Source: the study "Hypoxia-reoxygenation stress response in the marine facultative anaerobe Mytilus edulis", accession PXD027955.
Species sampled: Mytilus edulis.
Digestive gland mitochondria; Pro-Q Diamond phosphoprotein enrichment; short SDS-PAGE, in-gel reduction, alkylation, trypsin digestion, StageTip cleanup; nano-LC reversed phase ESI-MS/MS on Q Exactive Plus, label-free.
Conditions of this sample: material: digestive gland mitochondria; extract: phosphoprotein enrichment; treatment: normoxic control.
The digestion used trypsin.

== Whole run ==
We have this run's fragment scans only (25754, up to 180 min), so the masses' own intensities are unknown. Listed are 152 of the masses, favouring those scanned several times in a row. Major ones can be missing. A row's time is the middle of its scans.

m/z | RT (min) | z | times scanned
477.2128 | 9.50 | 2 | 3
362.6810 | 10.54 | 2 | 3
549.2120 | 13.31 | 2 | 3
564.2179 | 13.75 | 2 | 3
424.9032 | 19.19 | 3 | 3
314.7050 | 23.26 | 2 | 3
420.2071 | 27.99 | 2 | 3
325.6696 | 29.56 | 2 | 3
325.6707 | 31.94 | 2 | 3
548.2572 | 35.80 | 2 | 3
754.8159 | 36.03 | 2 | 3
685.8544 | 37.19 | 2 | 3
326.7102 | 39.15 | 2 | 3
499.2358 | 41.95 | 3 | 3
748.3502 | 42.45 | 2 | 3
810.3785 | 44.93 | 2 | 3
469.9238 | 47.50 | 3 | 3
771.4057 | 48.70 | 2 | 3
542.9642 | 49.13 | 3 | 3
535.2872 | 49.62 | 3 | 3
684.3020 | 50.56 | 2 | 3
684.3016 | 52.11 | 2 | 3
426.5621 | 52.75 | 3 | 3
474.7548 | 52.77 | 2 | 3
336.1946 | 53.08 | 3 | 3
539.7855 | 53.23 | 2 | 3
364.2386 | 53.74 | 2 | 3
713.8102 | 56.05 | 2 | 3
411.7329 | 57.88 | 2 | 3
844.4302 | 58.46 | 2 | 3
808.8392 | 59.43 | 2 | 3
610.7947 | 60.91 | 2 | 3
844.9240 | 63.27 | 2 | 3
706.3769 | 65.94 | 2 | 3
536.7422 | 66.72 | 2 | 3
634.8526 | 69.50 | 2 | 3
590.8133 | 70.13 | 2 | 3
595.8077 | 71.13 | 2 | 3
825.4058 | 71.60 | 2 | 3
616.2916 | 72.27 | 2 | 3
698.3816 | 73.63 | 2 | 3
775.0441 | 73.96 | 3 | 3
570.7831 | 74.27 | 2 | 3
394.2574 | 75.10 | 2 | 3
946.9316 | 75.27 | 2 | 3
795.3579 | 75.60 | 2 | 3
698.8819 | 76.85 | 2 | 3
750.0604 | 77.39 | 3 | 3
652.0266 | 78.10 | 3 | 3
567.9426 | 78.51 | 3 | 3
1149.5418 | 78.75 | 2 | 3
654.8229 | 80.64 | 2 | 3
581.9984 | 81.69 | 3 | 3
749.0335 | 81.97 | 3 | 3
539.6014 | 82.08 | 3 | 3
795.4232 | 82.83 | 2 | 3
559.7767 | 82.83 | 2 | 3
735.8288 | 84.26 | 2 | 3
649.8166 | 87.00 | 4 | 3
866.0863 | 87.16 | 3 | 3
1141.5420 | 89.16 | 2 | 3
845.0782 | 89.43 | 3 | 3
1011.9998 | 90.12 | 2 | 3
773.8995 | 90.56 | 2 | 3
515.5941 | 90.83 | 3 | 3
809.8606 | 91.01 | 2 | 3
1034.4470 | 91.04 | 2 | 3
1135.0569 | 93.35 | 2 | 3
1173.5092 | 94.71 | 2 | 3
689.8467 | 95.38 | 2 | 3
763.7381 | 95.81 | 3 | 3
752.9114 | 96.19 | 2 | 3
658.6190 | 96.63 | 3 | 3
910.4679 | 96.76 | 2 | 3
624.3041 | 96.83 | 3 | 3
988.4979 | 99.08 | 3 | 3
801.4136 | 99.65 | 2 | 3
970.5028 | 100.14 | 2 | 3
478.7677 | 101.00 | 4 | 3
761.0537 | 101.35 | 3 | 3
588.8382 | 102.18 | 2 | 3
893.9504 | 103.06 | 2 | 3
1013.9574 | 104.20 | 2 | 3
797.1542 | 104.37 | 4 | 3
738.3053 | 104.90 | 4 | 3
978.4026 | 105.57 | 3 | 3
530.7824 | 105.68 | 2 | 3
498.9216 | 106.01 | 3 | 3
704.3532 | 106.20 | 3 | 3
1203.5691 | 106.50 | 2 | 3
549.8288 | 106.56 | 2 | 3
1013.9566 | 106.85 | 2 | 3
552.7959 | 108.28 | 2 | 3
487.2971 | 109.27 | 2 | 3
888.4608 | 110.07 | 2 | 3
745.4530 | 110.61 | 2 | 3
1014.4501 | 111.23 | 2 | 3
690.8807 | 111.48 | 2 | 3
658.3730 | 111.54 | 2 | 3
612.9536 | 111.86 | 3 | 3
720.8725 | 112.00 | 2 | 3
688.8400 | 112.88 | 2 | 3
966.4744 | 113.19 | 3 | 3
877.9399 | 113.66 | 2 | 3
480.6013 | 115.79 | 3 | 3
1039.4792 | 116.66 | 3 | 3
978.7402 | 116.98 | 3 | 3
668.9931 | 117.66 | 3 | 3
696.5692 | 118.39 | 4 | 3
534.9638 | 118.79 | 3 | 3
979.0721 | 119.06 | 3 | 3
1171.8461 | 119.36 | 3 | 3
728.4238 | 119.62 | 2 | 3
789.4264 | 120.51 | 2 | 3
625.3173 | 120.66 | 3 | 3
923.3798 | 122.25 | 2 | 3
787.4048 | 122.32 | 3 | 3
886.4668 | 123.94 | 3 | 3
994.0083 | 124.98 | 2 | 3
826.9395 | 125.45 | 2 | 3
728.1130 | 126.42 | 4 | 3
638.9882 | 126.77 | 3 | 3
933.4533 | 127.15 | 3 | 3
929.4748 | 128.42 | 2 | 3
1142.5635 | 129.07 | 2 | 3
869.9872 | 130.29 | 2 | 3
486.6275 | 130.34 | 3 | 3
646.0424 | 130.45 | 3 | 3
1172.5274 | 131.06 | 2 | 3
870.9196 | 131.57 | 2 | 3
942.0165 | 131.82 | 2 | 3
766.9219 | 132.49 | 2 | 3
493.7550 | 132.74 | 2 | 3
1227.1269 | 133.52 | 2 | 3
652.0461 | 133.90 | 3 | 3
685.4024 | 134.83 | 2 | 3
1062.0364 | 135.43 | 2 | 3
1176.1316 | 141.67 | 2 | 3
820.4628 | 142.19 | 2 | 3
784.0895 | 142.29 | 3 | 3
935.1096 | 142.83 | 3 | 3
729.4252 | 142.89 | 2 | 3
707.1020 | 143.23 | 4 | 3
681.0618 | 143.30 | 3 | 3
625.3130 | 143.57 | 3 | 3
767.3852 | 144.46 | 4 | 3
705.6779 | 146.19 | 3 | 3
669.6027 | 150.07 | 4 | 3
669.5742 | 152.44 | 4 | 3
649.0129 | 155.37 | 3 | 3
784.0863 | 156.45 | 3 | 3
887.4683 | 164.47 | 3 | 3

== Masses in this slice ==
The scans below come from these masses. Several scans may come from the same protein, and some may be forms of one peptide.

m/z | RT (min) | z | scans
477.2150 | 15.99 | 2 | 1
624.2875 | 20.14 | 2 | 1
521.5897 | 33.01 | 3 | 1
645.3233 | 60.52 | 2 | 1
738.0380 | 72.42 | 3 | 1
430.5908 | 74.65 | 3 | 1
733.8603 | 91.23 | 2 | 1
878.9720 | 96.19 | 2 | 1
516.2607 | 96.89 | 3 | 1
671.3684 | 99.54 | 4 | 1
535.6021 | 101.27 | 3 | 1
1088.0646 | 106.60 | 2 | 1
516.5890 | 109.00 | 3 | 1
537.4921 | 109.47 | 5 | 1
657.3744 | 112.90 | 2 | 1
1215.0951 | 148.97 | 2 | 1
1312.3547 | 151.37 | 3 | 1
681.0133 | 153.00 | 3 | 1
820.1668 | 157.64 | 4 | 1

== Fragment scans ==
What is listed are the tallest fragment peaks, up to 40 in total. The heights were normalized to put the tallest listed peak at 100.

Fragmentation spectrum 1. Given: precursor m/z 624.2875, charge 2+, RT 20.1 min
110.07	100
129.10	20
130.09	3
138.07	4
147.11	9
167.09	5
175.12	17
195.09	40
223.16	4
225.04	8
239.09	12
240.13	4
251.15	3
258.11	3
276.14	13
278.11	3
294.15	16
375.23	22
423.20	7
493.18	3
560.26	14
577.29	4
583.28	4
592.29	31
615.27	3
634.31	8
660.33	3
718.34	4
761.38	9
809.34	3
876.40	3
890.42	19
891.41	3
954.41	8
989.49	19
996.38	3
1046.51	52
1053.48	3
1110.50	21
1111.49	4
Annotated peaks: y1 +R at 175.12, y3 +SL at 375.23, y5 +SD at 577.29, y8 +ETM[Oxidation] at 954.41, y9 +V at 1053.48, y10 +G at 1110.50, b2 +HG at 195.09, b3 +V at 294.15, b4 +E at 423.20, y5-17 at 560.26, y6-64 at 660.33, y7-64 at 761.38, y8-64 at 890.42, y9-64 at 989.49, y10-64 at 1046.51, b3-18 at 276.14, b8-64 at 809.34, a2 at 167.09, parent-64^2+ at 592.29, parent-18^2+ at 615.27, immonium H at 110.07
First choice: HGVETM[Oxidation]SDSLR - firm

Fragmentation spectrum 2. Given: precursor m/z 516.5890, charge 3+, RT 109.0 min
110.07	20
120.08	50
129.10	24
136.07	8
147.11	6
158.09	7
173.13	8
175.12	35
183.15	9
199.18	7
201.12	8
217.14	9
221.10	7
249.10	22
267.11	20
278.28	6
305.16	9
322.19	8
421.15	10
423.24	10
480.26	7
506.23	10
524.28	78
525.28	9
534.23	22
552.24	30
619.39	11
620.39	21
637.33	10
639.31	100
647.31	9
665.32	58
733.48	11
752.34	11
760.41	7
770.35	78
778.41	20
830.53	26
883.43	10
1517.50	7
Annotated peaks: y1 +R at 175.12, y2 +F at 322.19, y3 +T at 423.24, y4 +T at 524.28, y5 +D at 639.31, y6 +M at 770.35, y7 +L at 883.43, b2 +EH at 267.11, b5 +N[Deamidated]GL at 552.24, b6 +L at 665.32, b7 +L at 778.41, y1-17 at 158.09, y2-17 at 305.16, y6-18 at 752.34, b2-18 at 249.10, b4-18 at 421.15, b5-18 at 534.23, b6-18 at 647.31, a6 at 637.33, immonium H at 110.07, immonium F at 120.08
First choice: EHN[Deamidated]GLLLMDTTFR - good

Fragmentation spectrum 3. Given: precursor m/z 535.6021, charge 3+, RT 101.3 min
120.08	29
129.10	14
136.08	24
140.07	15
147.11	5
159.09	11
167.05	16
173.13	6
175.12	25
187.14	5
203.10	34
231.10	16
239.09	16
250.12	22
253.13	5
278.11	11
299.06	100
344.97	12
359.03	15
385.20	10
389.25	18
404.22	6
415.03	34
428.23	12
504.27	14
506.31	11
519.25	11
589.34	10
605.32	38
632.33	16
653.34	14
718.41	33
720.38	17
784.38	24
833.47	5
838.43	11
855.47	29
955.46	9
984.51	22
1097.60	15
Annotated peaks: y1 +R at 175.12, y3 +IT at 389.25, y4 +D at 504.27, y5 +T at 605.32, y6 +L at 718.41, y7 +H at 855.47, y7^2+ at 428.23, y8 +E at 984.51, y9 +L at 1097.60, b2 +TE at 231.10, y7-17 at 838.43, a2 at 203.10, immonium Y at 136.08
First choice: TENYLEHLTDITR - firm

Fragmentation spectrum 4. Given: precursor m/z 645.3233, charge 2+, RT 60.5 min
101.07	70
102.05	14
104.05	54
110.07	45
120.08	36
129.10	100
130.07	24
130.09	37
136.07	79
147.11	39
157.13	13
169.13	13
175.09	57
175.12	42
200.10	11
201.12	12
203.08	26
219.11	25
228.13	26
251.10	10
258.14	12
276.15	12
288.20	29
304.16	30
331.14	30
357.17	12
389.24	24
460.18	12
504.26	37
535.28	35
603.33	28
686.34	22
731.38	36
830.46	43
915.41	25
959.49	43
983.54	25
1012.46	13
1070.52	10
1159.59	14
Annotated peaks: y1 +K at 147.11, y2 +E at 276.15, y3 +I at 389.24, y4 +D at 504.26, y5 +V at 603.33, y6 +Q at 731.38, y7 +V at 830.46, y8 +E at 959.49, b2 +MA at 203.08, b3 +Q at 331.14, b4 +E at 460.18, y1-18 at 129.10, y1-17 at 130.09, y2-18 at 258.14, y9-17 at 1070.52, y9-18^2+ at 535.28, a2 at 175.09, int(AQ) at 200.10, int(VQ) at 228.13, int(QEV) at 357.17, immonium Q at 101.07, immonium E at 102.05, immonium M at 104.05
First choice: MAQEVQVDIEK - firm

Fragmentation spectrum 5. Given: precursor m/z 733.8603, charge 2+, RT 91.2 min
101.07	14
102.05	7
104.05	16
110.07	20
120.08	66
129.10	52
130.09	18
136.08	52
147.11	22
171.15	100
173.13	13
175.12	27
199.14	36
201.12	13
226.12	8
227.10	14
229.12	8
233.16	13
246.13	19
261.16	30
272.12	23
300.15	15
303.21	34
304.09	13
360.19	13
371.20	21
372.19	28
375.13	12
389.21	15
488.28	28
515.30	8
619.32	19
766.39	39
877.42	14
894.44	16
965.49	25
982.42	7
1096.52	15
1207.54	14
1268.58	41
Annotated peaks: y1 +K at 147.11, y2 +N at 261.16, y3 +Q at 389.21, y4 +V at 488.28, y5 +M at 619.32, y6 +F at 766.39, y7 +Q at 894.44, y8 +A at 965.49, y9 +M at 1096.52, y11 +GD at 1268.58, b2 +VV at 199.14, b4 +GD at 371.20, y1-18 at 129.10, y1-17 at 130.09, y3-17 at 372.19, y7-17 at 877.42, a2 at 171.15, int(VGD) at 272.12, int(GDM) at 304.09, int(GDMA) at 375.13, immonium Q at 101.07, immonium M at 104.05, immonium F at 120.08
First choice: VVGDMAQFMVQNK - firm

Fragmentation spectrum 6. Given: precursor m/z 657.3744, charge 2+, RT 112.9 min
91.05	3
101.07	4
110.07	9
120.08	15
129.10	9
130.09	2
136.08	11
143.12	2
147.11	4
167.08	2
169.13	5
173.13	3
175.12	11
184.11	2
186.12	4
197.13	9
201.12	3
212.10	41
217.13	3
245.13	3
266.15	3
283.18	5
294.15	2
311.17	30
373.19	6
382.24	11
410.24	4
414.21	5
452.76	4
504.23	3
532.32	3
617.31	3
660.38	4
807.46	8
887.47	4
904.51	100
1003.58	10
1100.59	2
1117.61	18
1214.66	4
Annotated peaks: y1 +R at 175.12, y4 +MLL at 532.32, y5 +Q at 660.38, y6 +F at 807.46, y7 +P at 904.51, y7^2+ at 452.76, y8 +V at 1003.58, y9 +N at 1117.61, y10 +P at 1214.66, b2 +VP at 197.13, b3 +N at 311.17, b4 +V at 410.24, y7-17 at 887.47, y9-17 at 1100.59, b3-17 at 294.15, a2 at 169.13, a3 at 283.18, a4 at 382.24, int(PN-28) at 184.11, int(PN) at 212.10, int(PF-28) at 217.13, int(PF) at 245.13, int(PFQ) at 373.19, int(PFQM) at 504.23, int(PFQML) at 617.31, immonium Q at 101.07, immonium F at 120.08
First choice: VPNVPFQMLLR - firm

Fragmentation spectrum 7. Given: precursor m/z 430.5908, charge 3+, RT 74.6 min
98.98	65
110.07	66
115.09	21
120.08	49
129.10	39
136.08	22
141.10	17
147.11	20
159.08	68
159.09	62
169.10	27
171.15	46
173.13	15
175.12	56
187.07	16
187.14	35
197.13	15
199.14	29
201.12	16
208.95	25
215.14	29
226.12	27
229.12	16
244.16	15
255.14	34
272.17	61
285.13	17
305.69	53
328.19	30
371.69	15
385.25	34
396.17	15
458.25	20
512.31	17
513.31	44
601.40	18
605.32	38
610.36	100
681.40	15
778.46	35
Annotated peaks: y1 +R at 175.12, y2 +P at 272.17, y3 +L at 385.25, y4 +Q at 513.31, y5 +P at 610.36, y5^2+ at 305.69, y6 +A at 681.40, y7 +P at 778.46, b2 +VV at 199.14, b3 +E at 328.19, b5 +IA at 512.31, y2-17 at 255.14, a2 at 171.15, int(AP-28) at 141.10, int(AP) at 169.10, int(VE-28) at 201.12, int(PQ) at 226.12, int(VE) at 229.12
First choice: VVEIAPAPQLPR - firm

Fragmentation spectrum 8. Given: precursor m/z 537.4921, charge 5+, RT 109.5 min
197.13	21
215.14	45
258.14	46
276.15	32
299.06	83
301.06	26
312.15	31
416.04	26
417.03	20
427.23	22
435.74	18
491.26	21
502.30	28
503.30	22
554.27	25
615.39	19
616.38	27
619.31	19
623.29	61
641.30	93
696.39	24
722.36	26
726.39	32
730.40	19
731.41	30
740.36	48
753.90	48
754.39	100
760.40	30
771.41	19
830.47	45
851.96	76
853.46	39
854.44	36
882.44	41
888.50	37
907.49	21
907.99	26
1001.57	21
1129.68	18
Annotated peaks: y2 +EK at 276.15, y6 at 760.40, y7 +K at 888.50, y8 +I at 1001.57, y9 +K at 1129.68, y11^2+ +FD at 696.39, y12^2+ +D at 753.90, y14^2+ +PV at 851.96, b8 at 740.36, b9 +L at 853.46, b9^2+ at 427.23, b10^2+ +Q at 491.26, y2-18 at 258.14, y7-18^2+ at 435.74, y15-17^2+ at 907.49, b8-18 at 722.36, int(PVD) at 312.15, y15-17^2+ isotope at 907.99
First choice: VN[Deamidated]GRPGASLQPVDFDKIKEELIEK - fair

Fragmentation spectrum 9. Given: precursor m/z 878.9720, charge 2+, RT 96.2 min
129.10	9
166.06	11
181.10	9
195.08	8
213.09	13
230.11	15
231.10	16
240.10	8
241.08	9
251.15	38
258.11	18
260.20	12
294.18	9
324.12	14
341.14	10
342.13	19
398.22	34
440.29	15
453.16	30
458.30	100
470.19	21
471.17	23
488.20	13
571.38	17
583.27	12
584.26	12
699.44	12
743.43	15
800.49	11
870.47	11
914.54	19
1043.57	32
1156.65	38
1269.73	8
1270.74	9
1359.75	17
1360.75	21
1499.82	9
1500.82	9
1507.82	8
Annotated peaks: y2 +LK at 260.20, y4 +PT at 458.30, y5 +L at 571.38, y7 +GA at 699.44, y8 +T at 800.49, y9 +N at 914.54, y10 +E at 1043.57, y11 +L at 1156.65, y12 +I at 1269.73, y14 +TE at 1499.82, b2 +QE at 258.11, b4 +TE at 488.20, y1-18 at 129.10, y4-18 at 440.29, b2-18 at 240.10, b2-17 at 241.08, b3-18 at 341.14, b3-17 at 342.13, b4-18 at 470.19, b4-17 at 471.17, b5-18 at 583.27, b5-17 at 584.26, a2 at 230.11, int(ET-18) at 213.09, int(ET) at 231.10, y12 isotope at 1270.74, y14 isotope at 1500.82
First choice: QETEILENTGALPTLK - firm

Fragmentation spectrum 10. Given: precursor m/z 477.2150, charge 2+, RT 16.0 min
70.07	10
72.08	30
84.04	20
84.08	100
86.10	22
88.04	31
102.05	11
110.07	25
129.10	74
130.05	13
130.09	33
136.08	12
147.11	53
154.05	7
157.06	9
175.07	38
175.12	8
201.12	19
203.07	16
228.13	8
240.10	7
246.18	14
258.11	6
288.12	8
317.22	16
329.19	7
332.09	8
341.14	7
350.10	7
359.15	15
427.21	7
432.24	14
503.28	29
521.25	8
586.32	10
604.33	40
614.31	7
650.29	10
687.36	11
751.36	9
Annotated peaks: y1 +K at 147.11, y2 +V at 246.18, y3 +A at 317.22, y4 +D at 432.24, y5 +A at 503.28, y6 +T at 604.33, y7 +M[Oxidation] at 751.36, b2 +DS at 203.07, b3 +M[Oxidation] at 350.10, y1-18 at 129.10, y1-17 at 130.09, y6-18 at 586.32, y7-64 at 687.36, b3-18 at 332.09, a1 at 88.04, a2 at 175.07, int(ADA) at 258.11, int(TAD) at 288.12, int(TADA) at 359.15, immonium V at 72.08, immonium K-17 at 84.08
First choice: DSM[Oxidation]TADAVK - firm

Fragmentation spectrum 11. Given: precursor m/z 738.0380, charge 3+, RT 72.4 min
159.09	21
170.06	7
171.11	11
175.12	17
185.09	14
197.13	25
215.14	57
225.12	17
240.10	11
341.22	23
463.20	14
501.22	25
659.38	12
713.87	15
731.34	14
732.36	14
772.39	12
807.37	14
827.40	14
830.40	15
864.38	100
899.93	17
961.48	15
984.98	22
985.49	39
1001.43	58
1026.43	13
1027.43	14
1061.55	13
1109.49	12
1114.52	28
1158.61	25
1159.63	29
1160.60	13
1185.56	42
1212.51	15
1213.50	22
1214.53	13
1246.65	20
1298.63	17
Annotated peaks: y1 +R at 175.12, y3 +QC[Carbamidomethyl] at 463.20, y7 at 864.38, y8 +H at 1001.43, y8^2+ at 501.22, y9 +L at 1114.52, y10 +A at 1185.56, y11 +I at 1298.63, y12^2+ +K at 713.87, y15^2+ +EQD at 899.93, y17^2+ +GL at 984.98, b2-18 at 225.12, a2 at 215.14, int(IG) at 171.11
First choice: EIGLEQDKIALHGC[Carbamidomethyl]AIQC[Carbamidomethyl]R at M+1 - firm

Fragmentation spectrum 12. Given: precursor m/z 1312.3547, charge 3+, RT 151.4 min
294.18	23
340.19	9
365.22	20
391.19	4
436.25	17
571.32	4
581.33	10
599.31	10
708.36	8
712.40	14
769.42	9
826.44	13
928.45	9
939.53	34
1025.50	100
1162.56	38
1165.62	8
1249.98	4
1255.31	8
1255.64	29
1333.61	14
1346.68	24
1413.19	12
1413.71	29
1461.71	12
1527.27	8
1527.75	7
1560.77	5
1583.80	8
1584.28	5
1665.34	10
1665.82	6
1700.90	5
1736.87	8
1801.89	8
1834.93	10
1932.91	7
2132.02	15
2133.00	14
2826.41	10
Annotated peaks: y3 +SER at 391.19, y6 +GFL at 708.36, y8 +GY at 928.45, y9 +P at 1025.50, y10 +H at 1162.56, y12 +AI at 1346.68, y13 +D at 1461.71, y14 +V at 1560.77, y17 +ENE at 1932.91, y19 +AQ at 2132.02, y25^2+ at 1413.19, y27^2+ +N[Deamidated]I at 1527.27, y28^2+ +L at 1583.80, y29^2+ +Y at 1665.34, y34^3+ at 1255.64, b4 at 365.22, b8 at 769.42, int(PPV) at 294.18, int(IPE) at 340.19, int(PEIIQ) at 581.33, int(PPVAAY) at 599.31
First choice: GLPPVAAYLN[Deamidated]IPEIIQIAQENEVDAIHPGYGFLSER - speculative; alternatively GLPPVAAYLNIPEIIQIAQ[Deamidated]ENEVDAIHPGYGFLSER - speculative; alternatively GLPPVAAYLNIPEIIQ[Deamidated]IAQENEVDAIHPGYGFLSER - speculative; alternatively GLPPVAAYLNIPEIIQIAQEN[Deamidated]EVDAIHPGYGFLSER - speculative

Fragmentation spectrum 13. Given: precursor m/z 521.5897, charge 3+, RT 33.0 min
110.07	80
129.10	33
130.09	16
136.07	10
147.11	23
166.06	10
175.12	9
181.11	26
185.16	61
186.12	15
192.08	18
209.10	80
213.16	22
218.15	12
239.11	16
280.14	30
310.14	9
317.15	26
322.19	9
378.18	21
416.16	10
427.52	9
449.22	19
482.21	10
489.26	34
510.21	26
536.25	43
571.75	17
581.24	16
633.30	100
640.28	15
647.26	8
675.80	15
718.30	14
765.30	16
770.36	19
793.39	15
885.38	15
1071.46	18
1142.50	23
Annotated peaks: y1 +K at 147.11, y2 +A at 218.15, y3 +C[Carbamidomethyl] at 378.18, y4 +A at 449.22, y5 +S at 536.25, y6 +P at 633.30, y6^2+ at 317.15, y7 +H at 770.36, y8 +D at 885.38, y9 +W at 1071.46, y10 +A at 1142.50, y10^2+ at 571.75, y11^2+ +H at 640.28, y12^2+ +A at 675.80, b2 +VI at 213.16, b7 at 793.39, y1-18 at 129.10, y1-17 at 130.09, a2 at 185.16, int(AH-28) at 181.11, int(AH) at 209.10, int(AHA) at 280.14, int(IAH) at 322.19, int(PSAC[Carbamidomethyl]) at 416.16, int(HAWD) at 510.21, immonium H at 110.07
First choice: VIAHAWDHPSAC[Carbamidomethyl]AK - firm

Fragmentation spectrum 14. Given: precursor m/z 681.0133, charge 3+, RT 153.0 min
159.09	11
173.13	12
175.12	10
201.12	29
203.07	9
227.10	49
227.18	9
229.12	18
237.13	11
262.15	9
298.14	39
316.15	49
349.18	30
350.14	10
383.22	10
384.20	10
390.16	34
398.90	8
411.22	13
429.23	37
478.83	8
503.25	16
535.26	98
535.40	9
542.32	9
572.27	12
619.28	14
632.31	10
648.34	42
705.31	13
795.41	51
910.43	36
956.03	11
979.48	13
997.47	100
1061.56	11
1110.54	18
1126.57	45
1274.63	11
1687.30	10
Annotated peaks: y1 +R at 175.12, y2 +S at 262.15, y3 +S at 349.18, y4 +W at 535.26, y5 +I at 648.34, y6 +F at 795.41, y7 +D at 910.43, y8 +S at 997.47, b2 +ID at 229.12, b3 +S at 316.15, b4 +L at 429.23, b5 +L at 542.32, b3-18 at 298.14, b4-18 at 411.22, a2 at 201.12, int(DS) at 203.07, int(PE) at 227.10, int(LL) at 227.18, int(PEY) at 390.16, int(LPEY) at 503.25, int(PEYISD) at 705.31, immonium W at 159.09
First choice: IDSLLPEYISDFIWSSR - firm

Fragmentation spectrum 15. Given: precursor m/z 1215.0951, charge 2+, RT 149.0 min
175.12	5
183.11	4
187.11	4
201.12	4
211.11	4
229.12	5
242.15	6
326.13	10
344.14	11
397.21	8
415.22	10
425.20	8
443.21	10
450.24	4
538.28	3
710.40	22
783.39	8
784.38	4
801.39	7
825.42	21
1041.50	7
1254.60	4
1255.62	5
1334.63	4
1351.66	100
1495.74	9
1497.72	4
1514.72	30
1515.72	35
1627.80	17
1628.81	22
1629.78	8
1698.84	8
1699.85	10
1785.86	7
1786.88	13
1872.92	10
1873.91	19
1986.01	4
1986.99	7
Annotated peaks: y1 +R at 175.12, y3 +QF at 450.24, y5 +FL at 710.40, y6 +D at 825.42, y8 +TD at 1041.50, y10 +NV at 1254.60, y11 +P at 1351.66, y12 +Y at 1514.72, y13 +L at 1627.80, y14 +A at 1698.84, y15 +S at 1785.86, y17 +LS at 1986.01, b2 +EV at 229.12, b3 +D at 344.14, b4 +V at 443.21, b8 at 801.39, y11-17 at 1334.63, b2-18 at 211.11, b3-18 at 326.13, b4-18 at 425.20, b5-18 at 538.28, b8-18 at 783.39, a2 at 201.12, a4 at 415.22, int(LQ) at 242.15, y10 isotope at 1255.62, y12 isotope at 1515.72, y13 isotope at 1628.81, y14 isotope at 1699.85
First choice: EVDVLSSALYPNVTDDFLQFR at M+1 - tentative

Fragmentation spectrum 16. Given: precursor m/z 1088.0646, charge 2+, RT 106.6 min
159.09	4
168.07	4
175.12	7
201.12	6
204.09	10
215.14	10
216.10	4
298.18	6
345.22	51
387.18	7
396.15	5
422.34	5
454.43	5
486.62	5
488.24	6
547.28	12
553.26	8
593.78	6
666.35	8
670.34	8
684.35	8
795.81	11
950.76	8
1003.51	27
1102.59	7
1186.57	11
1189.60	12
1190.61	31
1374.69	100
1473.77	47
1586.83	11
Annotated peaks: none
First choice: unknown

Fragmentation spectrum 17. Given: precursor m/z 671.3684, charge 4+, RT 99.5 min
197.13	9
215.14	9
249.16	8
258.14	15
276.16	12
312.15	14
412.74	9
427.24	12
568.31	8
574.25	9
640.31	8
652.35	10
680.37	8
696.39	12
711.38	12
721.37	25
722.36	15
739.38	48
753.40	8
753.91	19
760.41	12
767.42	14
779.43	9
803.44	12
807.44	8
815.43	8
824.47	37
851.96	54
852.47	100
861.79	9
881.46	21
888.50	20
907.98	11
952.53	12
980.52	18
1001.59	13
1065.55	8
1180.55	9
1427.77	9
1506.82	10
Annotated peaks: y2 +EK at 276.16, y6 at 760.41, y7 +K at 888.50, y8 +I at 1001.59, y11^2+ +FDK at 696.39, y12^2+ +D at 753.91, y13^2+ +V at 803.44, y14^2+ +P at 851.96, y14^3+ at 568.31, y23^3+ at 861.79, b4 at 427.24, b7 +PGA at 652.35, b8 +S at 739.38, b9 +L at 852.47, b10 +Q at 980.52, y2-18 at 258.14, b8-18 at 721.37, a8 at 711.38, a9 at 824.47, a10 at 952.53, int(PV) at 197.13, int(PVD) at 312.15, int(PVDFD) at 574.25
First choice: VNGRPGASLQPVDFDKIKEELIEK - firm

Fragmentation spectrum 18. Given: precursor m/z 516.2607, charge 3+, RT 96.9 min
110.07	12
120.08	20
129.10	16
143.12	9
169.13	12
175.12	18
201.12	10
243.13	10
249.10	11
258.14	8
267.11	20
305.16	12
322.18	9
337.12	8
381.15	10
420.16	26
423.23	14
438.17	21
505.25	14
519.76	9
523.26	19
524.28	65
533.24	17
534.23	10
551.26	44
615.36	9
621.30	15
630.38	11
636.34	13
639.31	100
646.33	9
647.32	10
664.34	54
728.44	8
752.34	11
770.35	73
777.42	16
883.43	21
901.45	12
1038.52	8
Compared with scan 2, the neutral mass is about 0.98 Da lighter. The peaks in common include scan 2's b2, y1, y2, y3, y4, y5, y6 and y7. Shifted by that mass: that scan's b5 to 551.26, b6 to 664.34, b7 to 777.42.
Annotated peaks: y1 +R at 175.12, y2 +F at 322.18, y3 +T at 423.23, y4 +T at 524.28, y5 +D at 639.31, y6 +M at 770.35, y7 +L at 883.43, b2 +EH at 267.11, b3 +N at 381.15, b4 +G at 438.17, b5 +L at 551.26, b6 +L at 664.34, b7 +L at 777.42, y2-17 at 305.16, y5-18 at 621.30, y6-18 at 752.34, b2-18 at 249.10, b4-18 at 420.16, b5-18 at 533.24, b5-17 at 534.23, b6-18 at 646.33, b6-17 at 647.32, a5 at 523.26, a6 at 636.34, immonium H at 110.07, immonium F at 120.08
First choice: EHNGLLLMDTTFR - firm

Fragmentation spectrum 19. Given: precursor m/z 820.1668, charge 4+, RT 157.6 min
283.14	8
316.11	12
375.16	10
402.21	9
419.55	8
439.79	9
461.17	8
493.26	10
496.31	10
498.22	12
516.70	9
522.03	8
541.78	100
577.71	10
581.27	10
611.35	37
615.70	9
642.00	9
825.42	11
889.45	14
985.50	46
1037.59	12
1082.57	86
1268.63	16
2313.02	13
Annotated peaks: y5 at 611.35, y9 at 985.50, y9^2+ at 493.26, y10 +P at 1082.57, y10^2+ at 541.78, y12 +GE at 1268.63, b3 +AED at 316.11, b8 at 825.42, b5-18 at 498.22, int(PGGY) at 375.16, int(PVSVI) at 496.31
First choice: AEDLSLPVSVIEYFQGFLGEPPGGYPEPLR at M+1 - tentative

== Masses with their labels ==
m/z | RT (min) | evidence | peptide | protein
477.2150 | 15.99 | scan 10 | DSM[Oxidation]TADAVK | pyruvate carboxylase (A0A8S3RTJ0)
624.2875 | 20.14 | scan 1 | HGVETM[Oxidation]SDSLR | E1.1.1.30 (A0A8S3PUW0)
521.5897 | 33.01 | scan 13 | VIAHAWDHPSAC[Carbamidomethyl]AK | pyruvate carboxylase (A0A8S3RTJ0)
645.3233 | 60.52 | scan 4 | MAQEVQVDIEK | pyruvate carboxylase (A0A8S3RTJ0)
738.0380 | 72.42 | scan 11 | EIGLEQDKIALHGC[Carbamidomethyl]AIQC[Carbamidomethyl]R at M+1 | pyruvate carboxylase (A0A8S3RTJ0)
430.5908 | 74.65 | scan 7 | VVEIAPAPQLPR | pyruvate carboxylase (A0A8S3RTJ0)
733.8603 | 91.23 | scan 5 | VVGDMAQFMVQNK | pyruvate carboxylase (A0A8S3RTJ0)
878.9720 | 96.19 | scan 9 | QETEILENTGALPTLK | VWA7 N-terminal domain-containing protein (A0A8S3UQD6)
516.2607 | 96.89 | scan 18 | EHNGLLLMDTTFR | pyruvate carboxylase (A0A8S3RTJ0)
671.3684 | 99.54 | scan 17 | VNGRPGASLQPVDFDKIKEELIEK | pyruvate carboxylase (A0A8S3RTJ0)
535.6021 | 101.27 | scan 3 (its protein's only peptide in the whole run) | TENYLEHLTDITR | LKB1 serine/threonine kinase interacting protein 1 N-terminal domain-containing protein (A0A8S3VHD4) (rests on one peptide)
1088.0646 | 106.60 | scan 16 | no label | -
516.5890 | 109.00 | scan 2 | EHN[Deamidated]GLLLMDTTFR | pyruvate carboxylase (A0A8S3RTJ0)
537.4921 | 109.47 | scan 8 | VN[Deamidated]GRPGASLQPVDFDKIKEELIEK (uncertain) | pyruvate carboxylase (A0A8S3RTJ0), if the peptide is right
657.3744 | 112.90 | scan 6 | VPNVPFQMLLR | pyruvate carboxylase (A0A8S3RTJ0)
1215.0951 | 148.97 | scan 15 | EVDVLSSALYPNVTDDFLQFR at M+1 (only a guess) | pyruvate carboxylase (A0A8S3RTJ0), if the peptide is right
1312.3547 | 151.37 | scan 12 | GLPPVAAYLN[Deamidated]IPEIIQIAQENEVDAIHPGYGFLSER (site uncertain) | pyruvate carboxylase (A0A8S3RTJ0)
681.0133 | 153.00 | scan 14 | IDSLLPEYISDFIWSSR | E1.1.1.30 (A0A8S3PUW0)
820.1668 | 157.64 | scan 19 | AEDLSLPVSVIEYFQGFLGEPPGGYPEPLR at M+1 (uncertain) | pyruvate carboxylase (A0A8S3RTJ0), if the peptide is right

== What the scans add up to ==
- Scans 1 and 14: 2 peptides of E1.1.1.30 (MEDL_3187, A0A8S3PUW0). These scans cover residues 170-180 and 294-310 of its 322 residues.
- Scans 2, 4, 5, 6, 7, 10, 11, 12, 13, 17 and 18: 10 peptides of pyruvate carboxylase (MEDL_25754, A0A8S3RTJ0). These scans cover residues 104-139, 289-300, 304-312, 374-392, 444-457, 604-616, 679-689, 968-980, 1029-1052 and 1099-1109 of its 1237 residues. Scans 8, 15 and 19 may belong here too.